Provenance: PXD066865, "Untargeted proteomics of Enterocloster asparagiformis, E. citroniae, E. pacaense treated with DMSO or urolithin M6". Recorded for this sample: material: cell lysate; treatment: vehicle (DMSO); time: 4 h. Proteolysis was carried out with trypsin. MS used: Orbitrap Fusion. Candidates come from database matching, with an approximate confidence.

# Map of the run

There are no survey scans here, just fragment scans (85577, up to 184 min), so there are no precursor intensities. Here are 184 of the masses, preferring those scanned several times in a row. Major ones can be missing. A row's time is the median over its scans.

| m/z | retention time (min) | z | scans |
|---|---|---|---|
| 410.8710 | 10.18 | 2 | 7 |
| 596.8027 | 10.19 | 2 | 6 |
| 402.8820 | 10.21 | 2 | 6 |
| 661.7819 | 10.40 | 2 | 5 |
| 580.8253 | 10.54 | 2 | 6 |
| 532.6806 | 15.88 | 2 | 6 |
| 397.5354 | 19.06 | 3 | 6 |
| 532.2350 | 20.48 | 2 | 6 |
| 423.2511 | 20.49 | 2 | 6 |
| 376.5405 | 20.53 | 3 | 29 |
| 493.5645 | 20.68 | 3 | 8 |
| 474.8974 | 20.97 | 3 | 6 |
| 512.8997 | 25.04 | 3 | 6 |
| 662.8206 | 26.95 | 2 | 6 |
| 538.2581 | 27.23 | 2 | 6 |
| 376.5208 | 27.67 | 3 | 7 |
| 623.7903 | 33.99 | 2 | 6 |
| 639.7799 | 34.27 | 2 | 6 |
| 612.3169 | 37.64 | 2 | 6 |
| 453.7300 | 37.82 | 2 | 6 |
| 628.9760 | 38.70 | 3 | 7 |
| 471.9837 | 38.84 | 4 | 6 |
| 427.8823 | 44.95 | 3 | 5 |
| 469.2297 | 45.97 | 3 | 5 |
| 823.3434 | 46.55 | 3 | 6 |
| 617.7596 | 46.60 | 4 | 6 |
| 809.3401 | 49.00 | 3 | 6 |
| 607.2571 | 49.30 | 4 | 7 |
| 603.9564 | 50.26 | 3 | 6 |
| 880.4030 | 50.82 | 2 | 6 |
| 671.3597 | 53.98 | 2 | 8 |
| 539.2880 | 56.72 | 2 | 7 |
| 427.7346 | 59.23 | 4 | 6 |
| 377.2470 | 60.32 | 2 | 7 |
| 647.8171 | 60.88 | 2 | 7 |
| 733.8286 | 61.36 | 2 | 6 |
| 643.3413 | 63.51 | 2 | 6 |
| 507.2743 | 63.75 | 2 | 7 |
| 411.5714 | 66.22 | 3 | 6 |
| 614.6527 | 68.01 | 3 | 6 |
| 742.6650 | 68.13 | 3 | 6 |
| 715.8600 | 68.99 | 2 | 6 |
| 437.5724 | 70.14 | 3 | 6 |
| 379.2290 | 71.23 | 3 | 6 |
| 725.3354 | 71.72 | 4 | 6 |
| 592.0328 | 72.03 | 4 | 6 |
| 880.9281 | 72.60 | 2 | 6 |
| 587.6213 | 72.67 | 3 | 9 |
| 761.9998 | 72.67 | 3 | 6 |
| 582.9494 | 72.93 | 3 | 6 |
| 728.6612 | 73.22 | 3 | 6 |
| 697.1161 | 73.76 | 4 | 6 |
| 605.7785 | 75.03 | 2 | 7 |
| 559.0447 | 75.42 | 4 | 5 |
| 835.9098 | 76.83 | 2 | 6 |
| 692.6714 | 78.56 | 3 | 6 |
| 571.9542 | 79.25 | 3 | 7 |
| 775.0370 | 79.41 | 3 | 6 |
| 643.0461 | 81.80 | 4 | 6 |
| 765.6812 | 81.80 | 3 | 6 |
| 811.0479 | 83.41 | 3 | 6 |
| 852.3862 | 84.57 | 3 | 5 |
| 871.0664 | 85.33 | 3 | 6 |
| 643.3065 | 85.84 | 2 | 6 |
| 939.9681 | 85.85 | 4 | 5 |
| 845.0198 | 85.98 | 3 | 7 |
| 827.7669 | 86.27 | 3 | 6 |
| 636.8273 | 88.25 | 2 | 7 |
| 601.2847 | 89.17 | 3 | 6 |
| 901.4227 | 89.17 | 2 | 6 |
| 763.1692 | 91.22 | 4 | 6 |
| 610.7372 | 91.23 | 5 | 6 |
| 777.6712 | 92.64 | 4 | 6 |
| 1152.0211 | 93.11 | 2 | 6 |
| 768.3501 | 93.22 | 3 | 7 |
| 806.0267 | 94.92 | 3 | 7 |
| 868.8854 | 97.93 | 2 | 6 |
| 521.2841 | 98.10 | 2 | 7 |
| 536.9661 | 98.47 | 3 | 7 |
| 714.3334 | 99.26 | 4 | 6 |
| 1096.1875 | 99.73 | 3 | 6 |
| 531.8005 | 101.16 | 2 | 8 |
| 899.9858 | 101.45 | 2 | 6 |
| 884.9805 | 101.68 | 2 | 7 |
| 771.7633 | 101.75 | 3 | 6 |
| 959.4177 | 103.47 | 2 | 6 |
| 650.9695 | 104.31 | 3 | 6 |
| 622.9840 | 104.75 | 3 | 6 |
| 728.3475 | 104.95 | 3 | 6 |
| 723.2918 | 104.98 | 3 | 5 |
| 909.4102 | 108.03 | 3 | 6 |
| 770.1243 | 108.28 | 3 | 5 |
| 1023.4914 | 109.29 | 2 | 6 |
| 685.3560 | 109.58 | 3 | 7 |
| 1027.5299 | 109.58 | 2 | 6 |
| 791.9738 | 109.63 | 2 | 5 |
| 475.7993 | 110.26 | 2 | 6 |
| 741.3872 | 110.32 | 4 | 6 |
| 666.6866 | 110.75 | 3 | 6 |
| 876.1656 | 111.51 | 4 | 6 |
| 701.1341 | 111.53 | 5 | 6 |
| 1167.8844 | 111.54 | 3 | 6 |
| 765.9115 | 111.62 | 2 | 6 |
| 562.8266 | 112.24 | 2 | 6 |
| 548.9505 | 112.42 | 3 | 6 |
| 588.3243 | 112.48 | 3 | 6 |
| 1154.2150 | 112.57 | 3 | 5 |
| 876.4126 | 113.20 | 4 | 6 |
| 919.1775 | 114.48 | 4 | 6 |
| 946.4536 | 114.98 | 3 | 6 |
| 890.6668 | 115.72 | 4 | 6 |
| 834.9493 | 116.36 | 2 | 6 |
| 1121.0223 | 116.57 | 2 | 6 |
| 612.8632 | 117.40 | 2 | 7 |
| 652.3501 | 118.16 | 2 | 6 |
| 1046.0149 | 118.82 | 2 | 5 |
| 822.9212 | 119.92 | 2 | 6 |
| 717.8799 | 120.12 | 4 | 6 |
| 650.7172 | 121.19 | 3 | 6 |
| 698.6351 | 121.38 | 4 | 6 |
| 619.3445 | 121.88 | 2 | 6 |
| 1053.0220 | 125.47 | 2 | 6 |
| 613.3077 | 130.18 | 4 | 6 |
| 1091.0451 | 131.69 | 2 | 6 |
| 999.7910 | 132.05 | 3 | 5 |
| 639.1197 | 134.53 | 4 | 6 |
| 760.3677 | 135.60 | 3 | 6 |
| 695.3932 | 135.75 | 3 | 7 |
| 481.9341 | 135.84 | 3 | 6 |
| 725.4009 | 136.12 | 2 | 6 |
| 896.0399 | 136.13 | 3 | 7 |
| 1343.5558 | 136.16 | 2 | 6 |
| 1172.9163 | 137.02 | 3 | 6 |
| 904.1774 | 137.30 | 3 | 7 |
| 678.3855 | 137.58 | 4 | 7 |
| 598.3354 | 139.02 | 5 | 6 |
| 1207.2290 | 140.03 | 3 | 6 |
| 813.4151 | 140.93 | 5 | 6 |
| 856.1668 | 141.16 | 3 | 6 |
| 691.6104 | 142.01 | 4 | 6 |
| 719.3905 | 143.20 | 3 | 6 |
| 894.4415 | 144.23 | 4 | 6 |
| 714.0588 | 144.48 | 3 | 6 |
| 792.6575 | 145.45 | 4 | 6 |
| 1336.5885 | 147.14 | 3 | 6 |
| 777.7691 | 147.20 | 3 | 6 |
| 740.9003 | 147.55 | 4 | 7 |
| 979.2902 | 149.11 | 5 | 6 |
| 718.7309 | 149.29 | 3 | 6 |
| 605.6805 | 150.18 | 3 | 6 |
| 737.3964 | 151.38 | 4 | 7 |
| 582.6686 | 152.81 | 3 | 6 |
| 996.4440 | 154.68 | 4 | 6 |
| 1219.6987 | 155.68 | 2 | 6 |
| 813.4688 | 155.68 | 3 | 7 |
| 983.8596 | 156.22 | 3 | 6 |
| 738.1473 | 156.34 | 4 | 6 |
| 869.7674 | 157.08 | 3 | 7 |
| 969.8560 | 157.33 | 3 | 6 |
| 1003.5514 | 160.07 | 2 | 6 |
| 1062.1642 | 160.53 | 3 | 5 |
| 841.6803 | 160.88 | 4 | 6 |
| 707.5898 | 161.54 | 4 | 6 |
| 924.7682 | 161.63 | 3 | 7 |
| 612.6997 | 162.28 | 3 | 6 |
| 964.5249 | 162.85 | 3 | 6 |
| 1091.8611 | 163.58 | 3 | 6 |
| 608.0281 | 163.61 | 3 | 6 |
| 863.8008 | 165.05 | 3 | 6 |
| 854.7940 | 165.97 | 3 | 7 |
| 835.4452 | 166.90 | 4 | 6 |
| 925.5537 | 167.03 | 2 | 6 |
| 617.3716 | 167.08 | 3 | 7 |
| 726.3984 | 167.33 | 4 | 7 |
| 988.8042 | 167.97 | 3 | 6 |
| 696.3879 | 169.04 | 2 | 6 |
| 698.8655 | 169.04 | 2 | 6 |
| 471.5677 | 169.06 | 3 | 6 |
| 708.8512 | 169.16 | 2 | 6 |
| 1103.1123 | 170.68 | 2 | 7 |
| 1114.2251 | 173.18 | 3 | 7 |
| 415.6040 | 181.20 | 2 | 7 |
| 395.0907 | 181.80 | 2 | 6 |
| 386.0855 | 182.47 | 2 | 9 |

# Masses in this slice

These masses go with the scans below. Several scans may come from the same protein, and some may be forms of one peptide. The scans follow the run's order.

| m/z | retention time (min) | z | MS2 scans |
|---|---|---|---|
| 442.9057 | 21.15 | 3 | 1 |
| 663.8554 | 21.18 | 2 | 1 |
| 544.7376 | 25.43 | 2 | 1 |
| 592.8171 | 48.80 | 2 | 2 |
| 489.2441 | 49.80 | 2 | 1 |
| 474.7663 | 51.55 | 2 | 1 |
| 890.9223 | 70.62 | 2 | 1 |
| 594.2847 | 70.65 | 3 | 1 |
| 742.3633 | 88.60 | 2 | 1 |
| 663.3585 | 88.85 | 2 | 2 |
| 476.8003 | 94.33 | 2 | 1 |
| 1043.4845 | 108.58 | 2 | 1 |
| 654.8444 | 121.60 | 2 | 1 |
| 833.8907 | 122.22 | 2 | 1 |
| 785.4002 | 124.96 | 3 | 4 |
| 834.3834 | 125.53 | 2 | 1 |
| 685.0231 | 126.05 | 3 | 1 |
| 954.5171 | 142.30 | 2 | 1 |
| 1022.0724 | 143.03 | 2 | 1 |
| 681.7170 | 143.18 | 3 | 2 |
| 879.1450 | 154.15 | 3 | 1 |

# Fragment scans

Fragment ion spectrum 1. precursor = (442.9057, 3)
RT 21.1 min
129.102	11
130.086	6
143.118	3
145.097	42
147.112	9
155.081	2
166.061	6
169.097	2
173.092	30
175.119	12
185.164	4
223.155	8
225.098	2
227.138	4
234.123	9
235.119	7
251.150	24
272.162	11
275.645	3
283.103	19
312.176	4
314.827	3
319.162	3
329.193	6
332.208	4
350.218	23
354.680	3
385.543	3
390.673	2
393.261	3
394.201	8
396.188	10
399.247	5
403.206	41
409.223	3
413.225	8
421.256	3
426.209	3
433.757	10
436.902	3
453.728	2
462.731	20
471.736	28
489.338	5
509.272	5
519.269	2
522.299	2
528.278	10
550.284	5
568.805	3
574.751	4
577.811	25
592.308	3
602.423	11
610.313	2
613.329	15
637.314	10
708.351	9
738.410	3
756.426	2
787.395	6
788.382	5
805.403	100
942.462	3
Proposed sequence: TAVLHPASHTHR, probability 99%
Fragment assignments:
* 175.12 = y(1)
* 312.18 = y(2)
* 413.23 = y(3)
* 550.28 = y(4)
* 275.65 = y(4) 2+
* 637.31 = y(5)
* 319.16 = y(5) 2+
* 708.35 = y(6)
* 354.68 = y(6) 2+
* 805.40 = y(7)
* 403.21 = y(7) 2+
* 942.46 = y(8)
* 471.74 = y(8) 2+
* 528.28 = y(9) 2+
* 577.81 = y(10) 2+
* 385.54 = y(10) 3+
* 613.33 = y(11) 2+
* 409.22 = y(11) 3+
* 173.09 = b(2)
* 272.16 = b(3)
* 522.30 = b(5)
* 787.40 = y(7)-H2O
* 788.38 = y(7)-NH3
* 394.20 = y(7)-H2O 2+
* 462.73 = y(8)-H2O 2+
* 519.27 = y(9)-H2O 2+
* 568.81 = y(10)-H2O 2+
* 155.08 = b(2)-H2O
* 145.10 = a(2)
* 436.90 = prec-H2O 3+
* 169.10 = int PA
* 223.16 = int LH-CO
* 225.10 = int SH
* 235.12 = int HP
* 251.15 = int LH
* 350.22 = int VLH
* 421.26 = int AVLH

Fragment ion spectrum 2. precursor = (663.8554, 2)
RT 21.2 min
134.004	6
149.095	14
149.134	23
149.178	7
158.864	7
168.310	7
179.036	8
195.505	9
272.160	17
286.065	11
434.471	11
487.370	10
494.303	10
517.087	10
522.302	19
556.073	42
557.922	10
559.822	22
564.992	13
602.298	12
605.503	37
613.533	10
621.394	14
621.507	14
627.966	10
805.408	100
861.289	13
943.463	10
Same neutral mass as scan 1, in a different charge state and at about the same time. Shared peaks include that scan's b(3), b(5) and y(7).
Proposed sequence: TAVLHPASHTHR, probability 60%
Fragment assignments:
* 805.41 = y(7)
* 272.16 = b(3)
* 522.30 = b(5)

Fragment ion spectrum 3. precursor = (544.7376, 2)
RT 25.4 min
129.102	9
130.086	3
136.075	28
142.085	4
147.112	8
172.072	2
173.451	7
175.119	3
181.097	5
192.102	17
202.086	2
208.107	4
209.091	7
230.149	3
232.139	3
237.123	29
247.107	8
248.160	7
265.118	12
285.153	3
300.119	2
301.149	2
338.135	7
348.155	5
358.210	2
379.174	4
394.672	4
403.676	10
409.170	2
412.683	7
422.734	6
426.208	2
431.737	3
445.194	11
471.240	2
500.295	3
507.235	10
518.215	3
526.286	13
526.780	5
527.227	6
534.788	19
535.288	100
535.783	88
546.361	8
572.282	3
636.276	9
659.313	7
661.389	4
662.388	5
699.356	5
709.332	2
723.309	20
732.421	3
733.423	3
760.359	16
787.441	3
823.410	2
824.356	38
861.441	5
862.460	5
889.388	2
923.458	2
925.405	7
Proposed sequence: YTTSEQM[+15.9949]GR, probability 99%
Fragment assignments:
* 175.12 = y(1)
* 232.14 = y(2)
* 379.17 = y(3)
* 507.24 = y(4)
* 636.28 = y(5)
* 723.31 = y(6)
* 824.36 = y(7)
* 412.68 = y(7) 2+
* 925.41 = y(8)
* 265.12 = b(2)
* 572.28 = y(5)-CH4SO
* 659.31 = y(6)-CH4SO
* 760.36 = y(7)-CH4SO
* 403.68 = y(7)-H2O 2+
* 247.11 = b(2)-H2O
* 348.16 = b(3)-H2O
* 237.12 = a(2)
* 136.08 = Imm-Y

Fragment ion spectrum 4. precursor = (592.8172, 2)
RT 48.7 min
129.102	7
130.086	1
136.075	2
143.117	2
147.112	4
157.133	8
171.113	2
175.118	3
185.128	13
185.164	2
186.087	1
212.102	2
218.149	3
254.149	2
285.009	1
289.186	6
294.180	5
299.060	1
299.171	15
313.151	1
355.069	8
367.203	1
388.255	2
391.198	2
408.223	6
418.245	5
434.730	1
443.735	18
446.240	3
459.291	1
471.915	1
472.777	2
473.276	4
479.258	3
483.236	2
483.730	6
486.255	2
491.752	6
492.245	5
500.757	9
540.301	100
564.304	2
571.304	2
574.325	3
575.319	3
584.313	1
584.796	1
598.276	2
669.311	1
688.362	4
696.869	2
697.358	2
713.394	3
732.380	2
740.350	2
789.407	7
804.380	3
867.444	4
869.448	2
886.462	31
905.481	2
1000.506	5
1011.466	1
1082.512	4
Proposed sequence: LANPTNDAVAAK, probability 99%
Fragment assignments:
* 147.11 = y(1)
* 218.15 = y(2)
* 289.19 = y(3)
* 388.26 = y(4)
* 459.29 = y(5)
* 574.33 = y(6)
* 688.36 = y(7)
* 789.41 = y(8)
* 886.46 = y(9)
* 443.74 = y(9) 2+
* 1000.51 = y(10)
* 500.76 = y(10) 2+
* 185.13 = b(2)
* 299.17 = b(3)
* 129.10 = y(1)-H2O
* 130.09 = y(1)-NH3
* 434.73 = y(9)-H2O 2+
* 491.75 = y(10)-H2O 2+
* 492.25 = y(10)-NH3 2+
* 479.26 = b(5)-H2O
* 157.13 = a(2)
* 143.12 = int AV-CO
* 171.11 = int AV
* 186.09 = int AN
* 212.10 = int NP
* 313.15 = int NPT

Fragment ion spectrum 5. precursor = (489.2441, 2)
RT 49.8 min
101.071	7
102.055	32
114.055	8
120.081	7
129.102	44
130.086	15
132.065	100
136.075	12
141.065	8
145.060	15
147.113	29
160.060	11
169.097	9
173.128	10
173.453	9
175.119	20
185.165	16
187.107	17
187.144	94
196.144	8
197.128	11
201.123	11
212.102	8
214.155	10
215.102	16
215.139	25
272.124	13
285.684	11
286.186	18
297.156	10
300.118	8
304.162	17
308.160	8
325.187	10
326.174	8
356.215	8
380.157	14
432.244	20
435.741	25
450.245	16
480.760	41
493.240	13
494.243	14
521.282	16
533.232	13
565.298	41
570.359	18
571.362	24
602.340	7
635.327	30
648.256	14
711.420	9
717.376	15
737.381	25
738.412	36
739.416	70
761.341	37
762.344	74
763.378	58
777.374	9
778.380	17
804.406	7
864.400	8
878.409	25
Proposed sequence: VDGANAFQR, probability 99%
Fragment assignments:
* 175.12 = y(1)
* 450.25 = y(3)
* 521.28 = y(4)
* 635.33 = y(5)
* 763.38 = y(7)
* 878.41 = y(8)
* 215.10 = b(2)
* 272.12 = b(3)
* 187.11 = a(2)
* 101.07 = Imm-Q
* 120.08 = Imm-F

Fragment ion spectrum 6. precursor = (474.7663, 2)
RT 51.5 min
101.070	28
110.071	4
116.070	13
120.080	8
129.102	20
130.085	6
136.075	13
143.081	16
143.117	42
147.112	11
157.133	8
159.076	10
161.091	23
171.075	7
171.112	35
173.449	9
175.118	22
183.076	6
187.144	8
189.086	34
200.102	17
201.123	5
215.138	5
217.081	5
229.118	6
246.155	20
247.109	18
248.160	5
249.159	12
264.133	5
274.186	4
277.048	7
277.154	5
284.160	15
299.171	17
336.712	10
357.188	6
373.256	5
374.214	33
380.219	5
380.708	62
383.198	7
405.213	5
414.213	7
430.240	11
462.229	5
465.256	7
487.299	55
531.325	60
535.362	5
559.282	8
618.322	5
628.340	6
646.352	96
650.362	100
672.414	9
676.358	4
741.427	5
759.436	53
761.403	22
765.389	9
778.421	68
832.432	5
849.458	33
Proposed sequence: VAQYLQAR, probability 99%
Fragment assignments:
* 175.12 = y(1)
* 246.16 = y(2)
* 374.21 = y(3)
* 487.30 = y(4)
* 650.36 = y(5)
* 778.42 = y(6)
* 849.46 = y(7)
* 171.11 = b(2)
* 299.17 = b(3)
* 462.23 = b(4)
* 357.19 = y(3)-NH3
* 832.43 = y(7)-NH3
* 143.12 = a(2)
* 200.10 = int AQ
* 249.16 = int YL-CO
* 277.15 = int YL
* 405.21 = int QYL
* 101.07 = Imm-Q
* 136.08 = Imm-Y

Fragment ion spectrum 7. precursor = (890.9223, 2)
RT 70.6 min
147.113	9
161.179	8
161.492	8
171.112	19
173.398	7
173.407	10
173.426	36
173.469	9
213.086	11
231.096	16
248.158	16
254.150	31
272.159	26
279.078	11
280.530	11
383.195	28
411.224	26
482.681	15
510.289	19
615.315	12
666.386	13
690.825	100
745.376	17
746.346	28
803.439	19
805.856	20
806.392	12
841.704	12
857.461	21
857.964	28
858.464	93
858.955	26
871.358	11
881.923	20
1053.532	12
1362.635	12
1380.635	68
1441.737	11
Proposed sequence: GLTEPDDSYHGVVYTK, probability 99%
Fragment assignments:
* 147.11 = y(1)
* 248.16 = y(2)
* 411.22 = y(3)
* 510.29 = y(4)
* 666.39 = y(6)
* 803.44 = y(7)
* 1053.53 = y(9)
* 1380.64 = y(12)
* 690.83 = y(12) 2+
* 805.86 = y(14) 2+
* 171.11 = b(2)
* 272.16 = b(3)
* 1362.64 = y(12)-H2O
* 746.35 = y(13)-H2O 2+
* 254.15 = b(3)-H2O
* 383.20 = b(4)-H2O
* 881.92 = prec-H2O 2+
* 213.09 = int PD
* 231.10 = int TE

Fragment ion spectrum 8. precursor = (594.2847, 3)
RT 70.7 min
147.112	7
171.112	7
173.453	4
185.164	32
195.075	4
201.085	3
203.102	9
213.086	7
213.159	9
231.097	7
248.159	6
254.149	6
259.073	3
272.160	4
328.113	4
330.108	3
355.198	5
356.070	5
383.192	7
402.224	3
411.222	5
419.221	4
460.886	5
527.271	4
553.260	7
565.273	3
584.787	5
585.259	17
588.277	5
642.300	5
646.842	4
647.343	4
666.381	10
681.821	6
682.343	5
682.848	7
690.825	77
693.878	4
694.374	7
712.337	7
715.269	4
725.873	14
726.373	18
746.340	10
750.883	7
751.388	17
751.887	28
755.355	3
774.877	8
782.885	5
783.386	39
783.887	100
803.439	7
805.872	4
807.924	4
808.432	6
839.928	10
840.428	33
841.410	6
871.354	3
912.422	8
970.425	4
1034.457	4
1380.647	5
Same neutral mass as scan 7, in a different charge state and at about the same time. The peaks in common include that scan's y(1), y(2), y(3), y(6), y(7), y(12), y(12) 2+ and y(14) 2+.
Proposed sequence: GLTEPDDSYHGVVYTK, probability 99%
Fragment assignments:
* 147.11 = y(1)
* 248.16 = y(2)
* 411.22 = y(3)
* 666.38 = y(6)
* 803.44 = y(7)
* 402.22 = y(7) 2+
* 527.27 = y(9) 2+
* 584.79 = y(10) 2+
* 642.30 = y(11) 2+
* 1380.65 = y(12)
* 690.83 = y(12) 2+
* 755.36 = y(13) 2+
* 805.87 = y(14) 2+
* 171.11 = b(2)
* 272.16 = b(3)
* 681.82 = y(12)-H2O 2+
* 746.34 = y(13)-H2O 2+
* 254.15 = b(3)-H2O
* 383.19 = b(4)-H2O
* 588.28 = prec-H2O 3+
* 328.11 = int PDD
* 715.27 = int PDDSYH

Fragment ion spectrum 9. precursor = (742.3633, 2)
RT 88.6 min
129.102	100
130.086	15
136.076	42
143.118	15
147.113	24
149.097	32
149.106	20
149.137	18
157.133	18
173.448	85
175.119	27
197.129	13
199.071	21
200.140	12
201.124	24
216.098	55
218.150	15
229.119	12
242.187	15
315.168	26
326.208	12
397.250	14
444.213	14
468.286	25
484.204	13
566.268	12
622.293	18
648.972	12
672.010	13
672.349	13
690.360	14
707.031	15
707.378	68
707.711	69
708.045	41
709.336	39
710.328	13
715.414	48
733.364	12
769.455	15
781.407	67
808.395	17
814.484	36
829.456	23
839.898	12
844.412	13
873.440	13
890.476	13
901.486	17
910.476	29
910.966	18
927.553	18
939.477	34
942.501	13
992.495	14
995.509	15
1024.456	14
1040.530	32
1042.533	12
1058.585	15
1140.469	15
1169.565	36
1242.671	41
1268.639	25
Proposed sequence: SQVETGTPFTFNR, probability 99%
Fragment assignments:
* 175.12 = y(1)
* 781.41 = y(6)
* 939.48 = y(8)
* 1040.53 = y(9)
* 1169.57 = y(10)
* 1268.64 = y(11)
* 216.10 = b(2)
* 315.17 = b(3)
* 444.21 = b(4)
* 199.07 = b(2)-NH3
* 733.36 = prec-H2O 2+

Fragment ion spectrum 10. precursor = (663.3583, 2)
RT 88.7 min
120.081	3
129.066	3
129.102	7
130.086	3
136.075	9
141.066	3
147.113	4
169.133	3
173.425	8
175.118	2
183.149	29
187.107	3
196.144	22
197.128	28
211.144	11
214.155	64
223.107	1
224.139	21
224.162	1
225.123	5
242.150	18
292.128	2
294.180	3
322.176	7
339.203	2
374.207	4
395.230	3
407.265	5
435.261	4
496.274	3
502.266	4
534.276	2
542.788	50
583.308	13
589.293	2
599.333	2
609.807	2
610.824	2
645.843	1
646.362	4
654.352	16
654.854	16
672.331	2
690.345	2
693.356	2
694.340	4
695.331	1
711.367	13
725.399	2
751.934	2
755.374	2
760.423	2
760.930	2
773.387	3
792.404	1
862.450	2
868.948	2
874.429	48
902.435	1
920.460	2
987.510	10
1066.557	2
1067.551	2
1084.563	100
Proposed sequence: QLPIYQSTTFK, probability 99%
Fragment assignments:
* 147.11 = y(1)
* 294.18 = y(2)
* 395.23 = y(3)
* 496.27 = y(4)
* 583.31 = y(5)
* 711.37 = y(6)
* 874.43 = y(7)
* 987.51 = y(8)
* 1084.56 = y(9)
* 542.79 = y(9) 2+
* 599.33 = y(10) 2+
* 242.15 = b(2)
* 339.20 = b(3)
* 129.10 = y(1)-H2O
* 130.09 = y(1)-NH3
* 693.36 = y(6)-H2O
* 694.34 = y(6)-NH3
* 1066.56 = y(9)-H2O
* 1067.55 = y(9)-NH3
* 534.28 = y(9)-NH3 2+
* 224.14 = b(2)-H2O
* 225.12 = b(2)-NH3
* 322.18 = b(3)-NH3
* 435.26 = b(4)-NH3
* 725.40 = b(6)-H2O
* 214.16 = a(2)
* 654.35 = prec-H2O 2+
* 654.85 = prec-NH3 2+
* 183.15 = int LP-CO
* 211.14 = int LP
* 292.13 = int YQ
* 374.21 = int PIY
* 502.27 = int PIYQ
* 589.29 = int PIYQS
* 690.35 = int PIYQST
* 120.08 = Imm-F
* 136.08 = Imm-Y

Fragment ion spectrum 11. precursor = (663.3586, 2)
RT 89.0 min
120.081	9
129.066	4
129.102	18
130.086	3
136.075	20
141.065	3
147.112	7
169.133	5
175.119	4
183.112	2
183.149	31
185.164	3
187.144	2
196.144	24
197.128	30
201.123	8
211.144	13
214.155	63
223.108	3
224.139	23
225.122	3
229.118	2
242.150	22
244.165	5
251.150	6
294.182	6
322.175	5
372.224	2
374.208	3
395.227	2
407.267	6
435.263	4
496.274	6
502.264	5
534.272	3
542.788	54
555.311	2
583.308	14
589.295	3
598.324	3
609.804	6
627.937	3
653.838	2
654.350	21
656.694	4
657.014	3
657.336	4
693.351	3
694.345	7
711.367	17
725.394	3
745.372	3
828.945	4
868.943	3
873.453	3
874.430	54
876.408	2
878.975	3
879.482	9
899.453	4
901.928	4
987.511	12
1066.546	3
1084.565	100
Same precursor as scan 10 and at about the same time. The peaks in common include scan 10's y(3), y(4), y(5), y(6), y(7), y(8), y(9) and y(9) 2+.
Proposed sequence: QLPIYQSTTFK, probability 99%
Fragment assignments:
* 147.11 = y(1)
* 294.18 = y(2)
* 395.23 = y(3)
* 496.27 = y(4)
* 583.31 = y(5)
* 711.37 = y(6)
* 874.43 = y(7)
* 987.51 = y(8)
* 1084.57 = y(9)
* 542.79 = y(9) 2+
* 242.15 = b(2)
* 129.10 = y(1)-H2O
* 130.09 = y(1)-NH3
* 693.35 = y(6)-H2O
* 694.35 = y(6)-NH3
* 1066.55 = y(9)-H2O
* 534.27 = y(9)-NH3 2+
* 224.14 = b(2)-H2O
* 225.12 = b(2)-NH3
* 322.18 = b(3)-NH3
* 435.26 = b(4)-NH3
* 598.32 = b(5)-NH3
* 725.39 = b(6)-H2O
* 214.16 = a(2)
* 654.35 = prec-H2O 2+
* 183.15 = int LP-CO
* 211.14 = int LP
* 374.21 = int PIY
* 502.26 = int PIYQ
* 589.30 = int PIYQS
* 120.08 = Imm-F
* 136.08 = Imm-Y

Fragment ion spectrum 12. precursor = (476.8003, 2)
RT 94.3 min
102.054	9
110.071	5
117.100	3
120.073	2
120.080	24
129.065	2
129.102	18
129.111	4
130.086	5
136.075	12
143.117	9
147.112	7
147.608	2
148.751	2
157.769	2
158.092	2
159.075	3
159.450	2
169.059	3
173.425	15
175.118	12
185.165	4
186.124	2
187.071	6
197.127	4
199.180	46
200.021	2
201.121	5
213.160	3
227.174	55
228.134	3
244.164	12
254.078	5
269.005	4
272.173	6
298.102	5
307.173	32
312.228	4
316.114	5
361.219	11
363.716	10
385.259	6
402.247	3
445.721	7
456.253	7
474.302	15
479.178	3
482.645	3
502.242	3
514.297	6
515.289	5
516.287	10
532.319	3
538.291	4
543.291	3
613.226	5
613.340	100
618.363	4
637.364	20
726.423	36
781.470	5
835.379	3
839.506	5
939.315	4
Proposed sequence: LLLPNLNR, probability 99%
Fragment assignments:
* 175.12 = y(1)
* 402.25 = y(3)
* 516.29 = y(4)
* 613.34 = y(5)
* 307.17 = y(5) 2+
* 726.42 = y(6)
* 363.72 = y(6) 2+
* 839.51 = y(7)
* 227.17 = b(2)
* 158.09 = y(1)-NH3
* 199.18 = a(2)
* 228.13 = int NL

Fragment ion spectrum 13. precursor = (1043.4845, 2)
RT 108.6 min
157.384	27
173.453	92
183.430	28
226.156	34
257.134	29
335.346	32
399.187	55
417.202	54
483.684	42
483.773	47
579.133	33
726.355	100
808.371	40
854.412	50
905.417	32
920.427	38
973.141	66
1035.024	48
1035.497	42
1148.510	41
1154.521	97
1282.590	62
Proposed sequence: SLDTIC[+58.0055]IQGGWQPENGGPR, probability 90%
Fragment assignments:
* 726.36 = y(7)
* 854.41 = y(8)
* 1154.52 = y(11)
* 1282.59 = y(12)
* 417.20 = b(4)
* 399.19 = b(4)-H2O

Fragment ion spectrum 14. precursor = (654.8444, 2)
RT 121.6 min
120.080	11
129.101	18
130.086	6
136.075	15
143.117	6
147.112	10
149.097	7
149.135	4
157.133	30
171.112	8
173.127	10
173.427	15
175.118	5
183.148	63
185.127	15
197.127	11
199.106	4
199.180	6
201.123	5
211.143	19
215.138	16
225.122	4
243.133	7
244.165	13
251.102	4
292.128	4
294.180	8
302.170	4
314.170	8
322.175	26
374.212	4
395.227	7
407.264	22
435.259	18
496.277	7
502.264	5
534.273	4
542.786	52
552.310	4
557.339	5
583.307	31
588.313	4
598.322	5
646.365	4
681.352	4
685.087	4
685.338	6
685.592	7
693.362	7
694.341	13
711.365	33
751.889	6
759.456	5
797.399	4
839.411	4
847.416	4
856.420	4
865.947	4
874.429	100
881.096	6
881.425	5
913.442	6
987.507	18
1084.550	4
Relative to scan 10, this peptide measures about 17.03 Da lighter. Shared peaks include scan 10's y(2), y(3), y(4), y(5), y(6), y(7), y(8) and y(9) 2+. Shifted by that mass: scan 10's b(2) to 225.12, b(3) to 322.18.
Proposed sequence: [-17.0265]-QLPIYQSTTFK, probability 99%
Fragment assignments:
* 147.11 = y(1)
* 294.18 = y(2)
* 395.23 = y(3)
* 496.28 = y(4)
* 583.31 = y(5)
* 711.37 = y(6)
* 874.43 = y(7)
* 987.51 = y(8)
* 542.79 = y(9) 2+
* 225.12 = b(2)
* 322.18 = b(3)
* 435.26 = b(4)
* 598.32 = b(5)
* 129.10 = y(1)-H2O
* 130.09 = y(1)-NH3
* 694.34 = y(6)-NH3
* 856.42 = y(7)-H2O
* 534.27 = y(9)-NH3 2+
* 197.13 = a(2)
* 407.26 = a(4)
* 183.15 = int LP-CO
* 211.14 = int LP
* 292.13 = int YQ
* 502.26 = int PIYQ
* 120.08 = Imm-F
* 136.08 = Imm-Y

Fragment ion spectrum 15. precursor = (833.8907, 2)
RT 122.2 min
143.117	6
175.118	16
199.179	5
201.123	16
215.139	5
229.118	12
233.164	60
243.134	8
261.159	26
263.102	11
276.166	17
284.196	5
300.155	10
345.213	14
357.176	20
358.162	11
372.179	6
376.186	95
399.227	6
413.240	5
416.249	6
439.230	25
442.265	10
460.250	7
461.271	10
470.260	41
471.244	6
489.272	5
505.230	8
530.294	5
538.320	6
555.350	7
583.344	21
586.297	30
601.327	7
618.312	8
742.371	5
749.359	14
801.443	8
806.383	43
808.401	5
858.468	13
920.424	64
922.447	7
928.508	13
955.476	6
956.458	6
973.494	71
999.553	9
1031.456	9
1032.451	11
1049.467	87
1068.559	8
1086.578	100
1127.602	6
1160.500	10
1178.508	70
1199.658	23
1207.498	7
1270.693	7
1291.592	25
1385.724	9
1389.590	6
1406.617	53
Proposed sequence: LFDLEENGYFYTR, probability 99%
Fragment assignments:
* 175.12 = y(1)
* 276.17 = y(2)
* 439.23 = y(3)
* 586.30 = y(4)
* 749.36 = y(5)
* 806.38 = y(6)
* 920.42 = y(7)
* 1049.47 = y(8)
* 1178.51 = y(9)
* 1291.59 = y(10)
* 1406.62 = y(11)
* 261.16 = b(2)
* 376.19 = b(3)
* 489.27 = b(4)
* 618.31 = b(5)
* 1031.46 = y(8)-H2O
* 1160.50 = y(9)-H2O
* 1389.59 = y(11)-NH3
* 233.16 = a(2)
* 461.27 = a(4)
* 201.12 = int DL-CO
* 215.14 = int LE-CO
* 229.12 = int DL
* 243.13 = int LE
* 263.10 = int FD
* 358.16 = int DLE
* 372.18 = int LEE
* 505.23 = int FDLE
* 1032.45 = y(8)-H2O isotope

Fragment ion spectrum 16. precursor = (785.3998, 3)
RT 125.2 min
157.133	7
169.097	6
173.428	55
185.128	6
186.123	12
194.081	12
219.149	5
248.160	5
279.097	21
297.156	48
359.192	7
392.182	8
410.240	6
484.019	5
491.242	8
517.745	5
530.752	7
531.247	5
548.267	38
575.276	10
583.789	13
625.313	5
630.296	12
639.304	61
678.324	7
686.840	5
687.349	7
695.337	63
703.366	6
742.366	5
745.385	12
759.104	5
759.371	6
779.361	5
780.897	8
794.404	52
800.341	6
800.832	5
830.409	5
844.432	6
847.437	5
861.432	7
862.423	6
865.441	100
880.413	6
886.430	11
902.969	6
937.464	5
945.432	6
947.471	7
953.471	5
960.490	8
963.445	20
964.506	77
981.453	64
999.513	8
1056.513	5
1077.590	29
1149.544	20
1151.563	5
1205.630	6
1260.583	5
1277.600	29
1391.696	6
Proposed sequence: unidentified

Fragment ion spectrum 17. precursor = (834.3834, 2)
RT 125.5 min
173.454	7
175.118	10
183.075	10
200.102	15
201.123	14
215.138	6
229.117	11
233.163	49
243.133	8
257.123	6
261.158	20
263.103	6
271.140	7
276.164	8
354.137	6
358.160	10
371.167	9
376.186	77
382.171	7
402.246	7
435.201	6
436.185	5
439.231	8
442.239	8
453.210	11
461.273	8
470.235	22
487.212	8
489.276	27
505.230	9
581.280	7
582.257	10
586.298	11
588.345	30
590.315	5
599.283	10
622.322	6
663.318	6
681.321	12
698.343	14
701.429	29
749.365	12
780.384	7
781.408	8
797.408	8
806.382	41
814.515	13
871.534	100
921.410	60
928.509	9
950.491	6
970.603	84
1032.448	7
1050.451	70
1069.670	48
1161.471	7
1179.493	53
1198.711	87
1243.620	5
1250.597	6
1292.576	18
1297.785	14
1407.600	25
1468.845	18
Compared with scan 15, this peptide measures about 0.99 Da heavier. The peaks in common include that scan's b(3), b(4), y(1), y(2), y(3), y(4), y(5) and y(6). Moved by the same mass: that scan's y(7) to 921.41, y(8) to 1050.45, y(9) to 1179.49, y(10) to 1292.58, y(11) to 1407.60.
Proposed sequence: LFDLEEN[+0.9840]GYFYTR, probability 99%
Fragment assignments:
* 175.12 = y(1)
* 276.16 = y(2)
* 439.23 = y(3)
* 586.30 = y(4)
* 749.37 = y(5)
* 806.38 = y(6)
* 921.41 = y(7)
* 1050.45 = y(8)
* 1179.49 = y(9)
* 1292.58 = y(10)
* 1407.60 = y(11)
* 261.16 = b(2)
* 376.19 = b(3)
* 489.28 = b(4)
* 1032.45 = y(8)-H2O
* 1161.47 = y(9)-H2O
* 233.16 = a(2)
* 461.27 = a(4)
* 201.12 = int DL-CO
* 215.14 = int LE-CO
* 229.12 = int DL
* 243.13 = int LE
* 263.10 = int FD
* 358.16 = int DLE
* 505.23 = int FDLE

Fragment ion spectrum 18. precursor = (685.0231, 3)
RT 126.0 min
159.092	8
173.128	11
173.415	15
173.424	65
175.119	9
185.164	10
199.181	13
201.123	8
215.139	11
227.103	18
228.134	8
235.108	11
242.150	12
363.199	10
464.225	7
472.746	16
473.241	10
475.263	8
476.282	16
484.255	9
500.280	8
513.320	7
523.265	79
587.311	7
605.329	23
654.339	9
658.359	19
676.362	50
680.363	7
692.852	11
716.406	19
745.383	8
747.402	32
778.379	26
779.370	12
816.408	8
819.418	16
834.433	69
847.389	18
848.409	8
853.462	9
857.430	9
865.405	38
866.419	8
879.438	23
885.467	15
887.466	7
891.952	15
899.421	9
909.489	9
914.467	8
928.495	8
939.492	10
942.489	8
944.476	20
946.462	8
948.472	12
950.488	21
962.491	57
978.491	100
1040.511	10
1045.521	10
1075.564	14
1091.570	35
Proposed sequence: RTELYDSLIQSAAELTSR, probability 99%
Fragment assignments:
* 175.12 = y(1)
* 363.20 = y(3)
* 476.28 = y(4)
* 605.33 = y(5)
* 676.36 = y(6)
* 747.40 = y(7)
* 834.43 = y(8)
* 962.49 = y(9)
* 1075.56 = y(10)
* 500.28 = b(4)
* 778.38 = b(6)
* 865.41 = b(7)
* 978.49 = b(8)
* 1091.57 = b(9)
* 587.31 = y(5)-H2O
* 658.36 = y(6)-H2O
* 944.48 = y(9)-H2O
* 472.75 = y(9)-H2O 2+
* 473.24 = y(9)-NH3 2+
* 847.39 = b(7)-H2O
* 950.49 = a(8)
* 173.13 = int SL-CO
* 201.12 = int SL
* 215.14 = int LT
* 242.15 = int IQ

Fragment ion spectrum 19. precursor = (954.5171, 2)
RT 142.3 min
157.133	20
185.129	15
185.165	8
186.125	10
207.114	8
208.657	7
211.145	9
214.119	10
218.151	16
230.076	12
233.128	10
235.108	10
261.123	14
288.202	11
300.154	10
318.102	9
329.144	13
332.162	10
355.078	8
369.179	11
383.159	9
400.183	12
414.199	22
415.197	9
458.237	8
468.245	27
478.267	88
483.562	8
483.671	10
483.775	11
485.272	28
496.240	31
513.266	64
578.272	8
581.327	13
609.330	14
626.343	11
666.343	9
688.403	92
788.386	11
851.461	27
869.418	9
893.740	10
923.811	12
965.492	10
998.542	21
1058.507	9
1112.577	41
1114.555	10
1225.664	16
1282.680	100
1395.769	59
Proposed sequence: ALDNVIGLNFYPLPYAK, probability 99%
Fragment assignments:
* 218.15 = y(2)
* 478.27 = y(4)
* 688.40 = y(6)
* 851.46 = y(7)
* 998.54 = y(8)
* 1112.58 = y(9)
* 1225.66 = y(10)
* 1282.68 = y(11)
* 1395.77 = y(12)
* 185.13 = b(2)
* 300.15 = b(3)
* 414.20 = b(4)
* 513.27 = b(5)
* 496.24 = b(5)-NH3
* 609.33 = b(6)-NH3
* 666.34 = b(7)-NH3
* 157.13 = a(2)
* 485.27 = a(5)
* 186.13 = int NV-CO
* 207.11 = int YA-CO
* 211.15 = int PL
* 214.12 = int NV
* 230.08 = int DN
* 233.13 = int YP-CO
* 235.11 = int YA
* 261.12 = int YP
* 329.14 = int DNV
* 332.16 = int PYA

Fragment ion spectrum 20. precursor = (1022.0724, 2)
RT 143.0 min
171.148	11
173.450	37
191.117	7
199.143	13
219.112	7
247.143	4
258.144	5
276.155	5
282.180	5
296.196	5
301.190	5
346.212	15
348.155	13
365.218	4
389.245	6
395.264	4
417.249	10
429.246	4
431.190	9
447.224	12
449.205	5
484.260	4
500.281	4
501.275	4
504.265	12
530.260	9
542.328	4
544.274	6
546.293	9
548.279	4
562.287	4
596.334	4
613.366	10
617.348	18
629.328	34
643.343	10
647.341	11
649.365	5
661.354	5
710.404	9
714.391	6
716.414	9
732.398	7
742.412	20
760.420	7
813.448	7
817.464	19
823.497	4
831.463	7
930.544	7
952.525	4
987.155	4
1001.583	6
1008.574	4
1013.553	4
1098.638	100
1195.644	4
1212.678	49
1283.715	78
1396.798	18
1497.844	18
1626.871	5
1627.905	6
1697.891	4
Proposed sequence: VVFAETIANPALTVLDIEK, probability 99%
Fragment assignments:
* 276.16 = y(2)
* 504.27 = y(4)
* 617.35 = y(5)
* 716.41 = y(6)
* 817.46 = y(7)
* 930.54 = y(8)
* 1001.58 = y(9)
* 1098.64 = y(10)
* 1212.68 = y(11)
* 1283.72 = y(12)
* 1396.80 = y(13)
* 1497.84 = y(14)
* 199.14 = b(2)
* 346.21 = b(3)
* 417.25 = b(4)
* 546.29 = b(5)
* 647.34 = b(6)
* 760.42 = b(7)
* 831.46 = b(8)
* 258.14 = y(2)-H2O
* 1195.64 = y(11)-NH3
* 629.33 = b(6)-H2O
* 742.41 = b(7)-H2O
* 813.45 = b(8)-H2O
* 171.15 = a(2)
* 1013.55 = prec-NH3 2+
* 191.12 = int FA-CO
* 219.11 = int FA
* 247.14 = int VF
* 282.18 = int PAL
* 348.16 = int FAE
* 447.22 = int VFAE
* 449.21 = int FAET

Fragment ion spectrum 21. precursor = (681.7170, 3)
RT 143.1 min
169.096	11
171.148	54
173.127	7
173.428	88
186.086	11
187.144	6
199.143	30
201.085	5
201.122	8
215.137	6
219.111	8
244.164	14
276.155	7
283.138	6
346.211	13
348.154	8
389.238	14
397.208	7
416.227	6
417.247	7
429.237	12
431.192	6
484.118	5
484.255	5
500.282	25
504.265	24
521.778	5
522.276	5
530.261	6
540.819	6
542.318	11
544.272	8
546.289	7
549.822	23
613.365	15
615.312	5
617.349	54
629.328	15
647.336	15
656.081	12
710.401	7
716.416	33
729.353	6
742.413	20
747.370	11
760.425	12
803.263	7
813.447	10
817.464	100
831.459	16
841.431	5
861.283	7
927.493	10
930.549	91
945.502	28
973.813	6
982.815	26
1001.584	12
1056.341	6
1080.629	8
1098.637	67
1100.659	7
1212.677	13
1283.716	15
The same neutral mass as scan 20, at another charge and at about the same time. The peaks in common include scan 20's y(5), y(6), y(7), y(8), y(9), y(10), y(11) and y(12).
Proposed sequence: VVFAETIANPALTVLDIEK, probability 99%
Fragment assignments:
* 276.16 = y(2)
* 389.24 = y(3)
* 504.27 = y(4)
* 617.35 = y(5)
* 716.42 = y(6)
* 817.46 = y(7)
* 930.55 = y(8)
* 1001.58 = y(9)
* 1098.64 = y(10)
* 549.82 = y(10) 2+
* 1212.68 = y(11)
* 1283.72 = y(12)
* 199.14 = b(2)
* 346.21 = b(3)
* 417.25 = b(4)
* 546.29 = b(5)
* 647.34 = b(6)
* 760.43 = b(7)
* 831.46 = b(8)
* 945.50 = b(9)
* 1080.63 = y(10)-H2O
* 540.82 = y(10)-H2O 2+
* 629.33 = b(6)-H2O
* 742.41 = b(7)-H2O
* 813.45 = b(8)-H2O
* 927.49 = b(9)-H2O
* 171.15 = a(2)
* 169.10 = int PA
* 173.13 = int TV-CO
* 186.09 = int AN
* 187.14 = int TI-CO
* 201.09 = int AE
* 201.12 = int TV
* 215.14 = int TI
* 219.11 = int FA
* 283.14 = int ANP
* 348.15 = int FAE

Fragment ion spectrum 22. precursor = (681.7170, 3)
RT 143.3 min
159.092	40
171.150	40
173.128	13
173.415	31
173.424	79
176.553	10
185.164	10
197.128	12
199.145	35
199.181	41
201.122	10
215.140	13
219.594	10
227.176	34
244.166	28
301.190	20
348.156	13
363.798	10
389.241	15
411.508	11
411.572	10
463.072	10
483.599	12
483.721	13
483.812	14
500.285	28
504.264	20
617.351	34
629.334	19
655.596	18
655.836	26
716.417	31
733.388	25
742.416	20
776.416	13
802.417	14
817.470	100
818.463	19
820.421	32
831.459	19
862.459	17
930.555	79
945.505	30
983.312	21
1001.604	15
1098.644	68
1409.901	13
Same precursor as scan 21 and at about the same time. Shared peaks include that scan's y(3), y(4), y(5), y(6), y(7), y(8), y(9) and y(10).
Proposed sequence: VVFAETIANPALTVLDIEK, probability 99%
Fragment assignments:
* 389.24 = y(3)
* 504.26 = y(4)
* 617.35 = y(5)
* 716.42 = y(6)
* 817.47 = y(7)
* 930.56 = y(8)
* 1001.60 = y(9)
* 1098.64 = y(10)
* 199.15 = b(2)
* 831.46 = b(8)
* 945.51 = b(9)
* 629.33 = b(6)-H2O
* 742.42 = b(7)-H2O
* 171.15 = a(2)
* 173.13 = int TV-CO
* 197.13 = int TI-H2O
* 201.12 = int TV
* 215.14 = int TI
* 348.16 = int FAE

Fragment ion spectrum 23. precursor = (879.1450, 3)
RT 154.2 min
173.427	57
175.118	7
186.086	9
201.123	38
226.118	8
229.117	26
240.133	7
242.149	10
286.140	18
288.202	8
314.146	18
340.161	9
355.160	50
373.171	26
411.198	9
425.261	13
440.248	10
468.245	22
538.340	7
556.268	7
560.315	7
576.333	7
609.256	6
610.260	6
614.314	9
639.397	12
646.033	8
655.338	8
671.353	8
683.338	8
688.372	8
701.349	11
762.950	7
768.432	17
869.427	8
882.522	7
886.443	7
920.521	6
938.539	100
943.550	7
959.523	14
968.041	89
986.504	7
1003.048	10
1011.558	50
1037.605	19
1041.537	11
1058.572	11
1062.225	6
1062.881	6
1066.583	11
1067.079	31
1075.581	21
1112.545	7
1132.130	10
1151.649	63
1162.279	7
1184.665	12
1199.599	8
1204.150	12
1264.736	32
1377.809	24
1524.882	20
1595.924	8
Proposed sequence: DLGSIQSPQNAFLINVGLETLHLR, probability 99%
Fragment assignments:
* 175.12 = y(1)
* 288.20 = y(2)
* 425.26 = y(3)
* 538.34 = y(4)
* 639.40 = y(5)
* 768.43 = y(6)
* 938.54 = y(8)
* 1037.61 = y(9)
* 1151.65 = y(10)
* 576.33 = y(10) 2+
* 1264.74 = y(11)
* 1377.81 = y(12)
* 1524.88 = y(13)
* 762.95 = y(13) 2+
* 1595.92 = y(14)
* 968.04 = y(17) 2+
* 1011.56 = y(18) 2+
* 1075.58 = y(19) 2+
* 1132.13 = y(20) 2+
* 1204.15 = y(22) 2+
* 229.12 = b(2)
* 286.14 = b(3)
* 373.17 = b(4)
* 614.31 = b(6)
* 701.35 = b(7)
* 920.52 = y(8)-H2O
* 959.52 = y(17)-NH3 2+
* 1003.05 = y(18)-NH3 2+
* 1066.58 = y(19)-H2O 2+
* 1067.08 = y(19)-NH3 2+
* 355.16 = b(4)-H2O
* 468.25 = b(5)-H2O
* 683.34 = b(7)-H2O
* 201.12 = a(2)
* 186.09 = int NA
* 226.12 = int PQ
* 242.15 = int IQ
* 314.15 = int QNA
* 340.16 = int PQN
* 411.20 = int PQNA
* 671.35 = int PQNAFL

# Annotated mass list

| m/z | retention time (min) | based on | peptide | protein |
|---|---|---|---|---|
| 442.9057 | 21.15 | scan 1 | TAVLHPASHTHR | Aminotransferase class I/II-fold pyridoxal phosphate-dependent enzyme (A0ABV1DFG9) |
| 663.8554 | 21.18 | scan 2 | TAVLHPASHTHR (uncertain) | Aminotransferase class I/II-fold pyridoxal phosphate-dependent enzyme (A0ABV1DFG9), if the peptide is right |
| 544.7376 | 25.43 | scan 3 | YTTSEQM[+15.9949]GR | Aminotransferase class I/II-fold pyridoxal phosphate-dependent enzyme (A0ABV1DFG9) |
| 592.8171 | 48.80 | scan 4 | LANPTNDAVAAK | Aminotransferase class I/II-fold pyridoxal phosphate-dependent enzyme (A0ABV1DFG9) |
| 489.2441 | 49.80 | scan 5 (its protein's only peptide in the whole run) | VDGANAFQR | Sugar ABC transporter permease (A0ABV1CYY8) (rests on one peptide) |
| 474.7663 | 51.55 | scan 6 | VAQYLQAR | Aminotransferase class I/II-fold pyridoxal phosphate-dependent enzyme (A0ABV1DFG9) |
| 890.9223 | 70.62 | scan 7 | GLTEPDDSYHGVVYTK | Aminotransferase class I/II-fold pyridoxal phosphate-dependent enzyme (A0ABV1DFG9) |
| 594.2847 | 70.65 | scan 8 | GLTEPDDSYHGVVYTK | Aminotransferase class I/II-fold pyridoxal phosphate-dependent enzyme (A0ABV1DFG9) |
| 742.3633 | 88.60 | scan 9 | SQVETGTPFTFNR | Ribonucleoside-diphosphate reductase (C0CT56) |
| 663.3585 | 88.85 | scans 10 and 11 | QLPIYQSTTFK | Aminotransferase class I/II-fold pyridoxal phosphate-dependent enzyme (A0ABV1DFG9) |
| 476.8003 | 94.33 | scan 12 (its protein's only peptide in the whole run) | LLLPNLNR | polC (rests on one peptide) |
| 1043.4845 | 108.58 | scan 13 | SLDTIC[+58.0055]IQGGWQPENGGPR | Aminotransferase class I/II-fold pyridoxal phosphate-dependent enzyme (A0ABV1DFG9) |
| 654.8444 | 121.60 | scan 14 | [-17.0265]-QLPIYQSTTFK | Aminotransferase class I/II-fold pyridoxal phosphate-dependent enzyme (A0ABV1DFG9) |
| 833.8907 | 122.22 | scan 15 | LFDLEENGYFYTR | Aminotransferase class I/II-fold pyridoxal phosphate-dependent enzyme (A0ABV1DFG9) |
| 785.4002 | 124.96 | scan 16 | no label | - |
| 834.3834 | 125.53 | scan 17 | LFDLEEN[+0.9840]GYFYTR | Aminotransferase class I/II-fold pyridoxal phosphate-dependent enzyme (A0ABV1DFG9) |
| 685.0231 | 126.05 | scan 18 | RTELYDSLIQSAAELTSR | Ribonucleoside-diphosphate reductase (C0CT56) |
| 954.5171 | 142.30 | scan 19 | ALDNVIGLNFYPLPYAK | Ribonucleoside-diphosphate reductase (C0CT56) |
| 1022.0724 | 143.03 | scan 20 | VVFAETIANPALTVLDIEK | Aminotransferase class I/II-fold pyridoxal phosphate-dependent enzyme (A0ABV1DFG9) |
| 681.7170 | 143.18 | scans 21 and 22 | VVFAETIANPALTVLDIEK | Aminotransferase class I/II-fold pyridoxal phosphate-dependent enzyme (A0ABV1DFG9) |
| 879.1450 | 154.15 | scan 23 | DLGSIQSPQNAFLINVGLETLHLR | Aminotransferase class I/II-fold pyridoxal phosphate-dependent enzyme (A0ABV1DFG9) |

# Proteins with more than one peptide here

- Scans 1, 3, 4, 6, 7, 8, 10, 11, 13, 14, 15, 17, 20, 21, 22 and 23: 10 peptides of Aminotransferase class I/II-fold pyridoxal phosphate-dependent enzyme (WMQ36_29485, A0ABV1DFG9, Enterocloster hominis). These scans cover residues 6-69, 150-168, 238-253, 271-294, 305-312 and 376-387 of its 422 residues. Scan 2 may belong here too.
- Scans 9, 18 and 19: 3 peptides of Ribonucleoside-diphosphate reductase (CLOSTASPAR_00153, C0CT56, [Clostridium] asparagiforme). These scans cover residues 63-80, 419-431 and 518-534 of its 761 residues.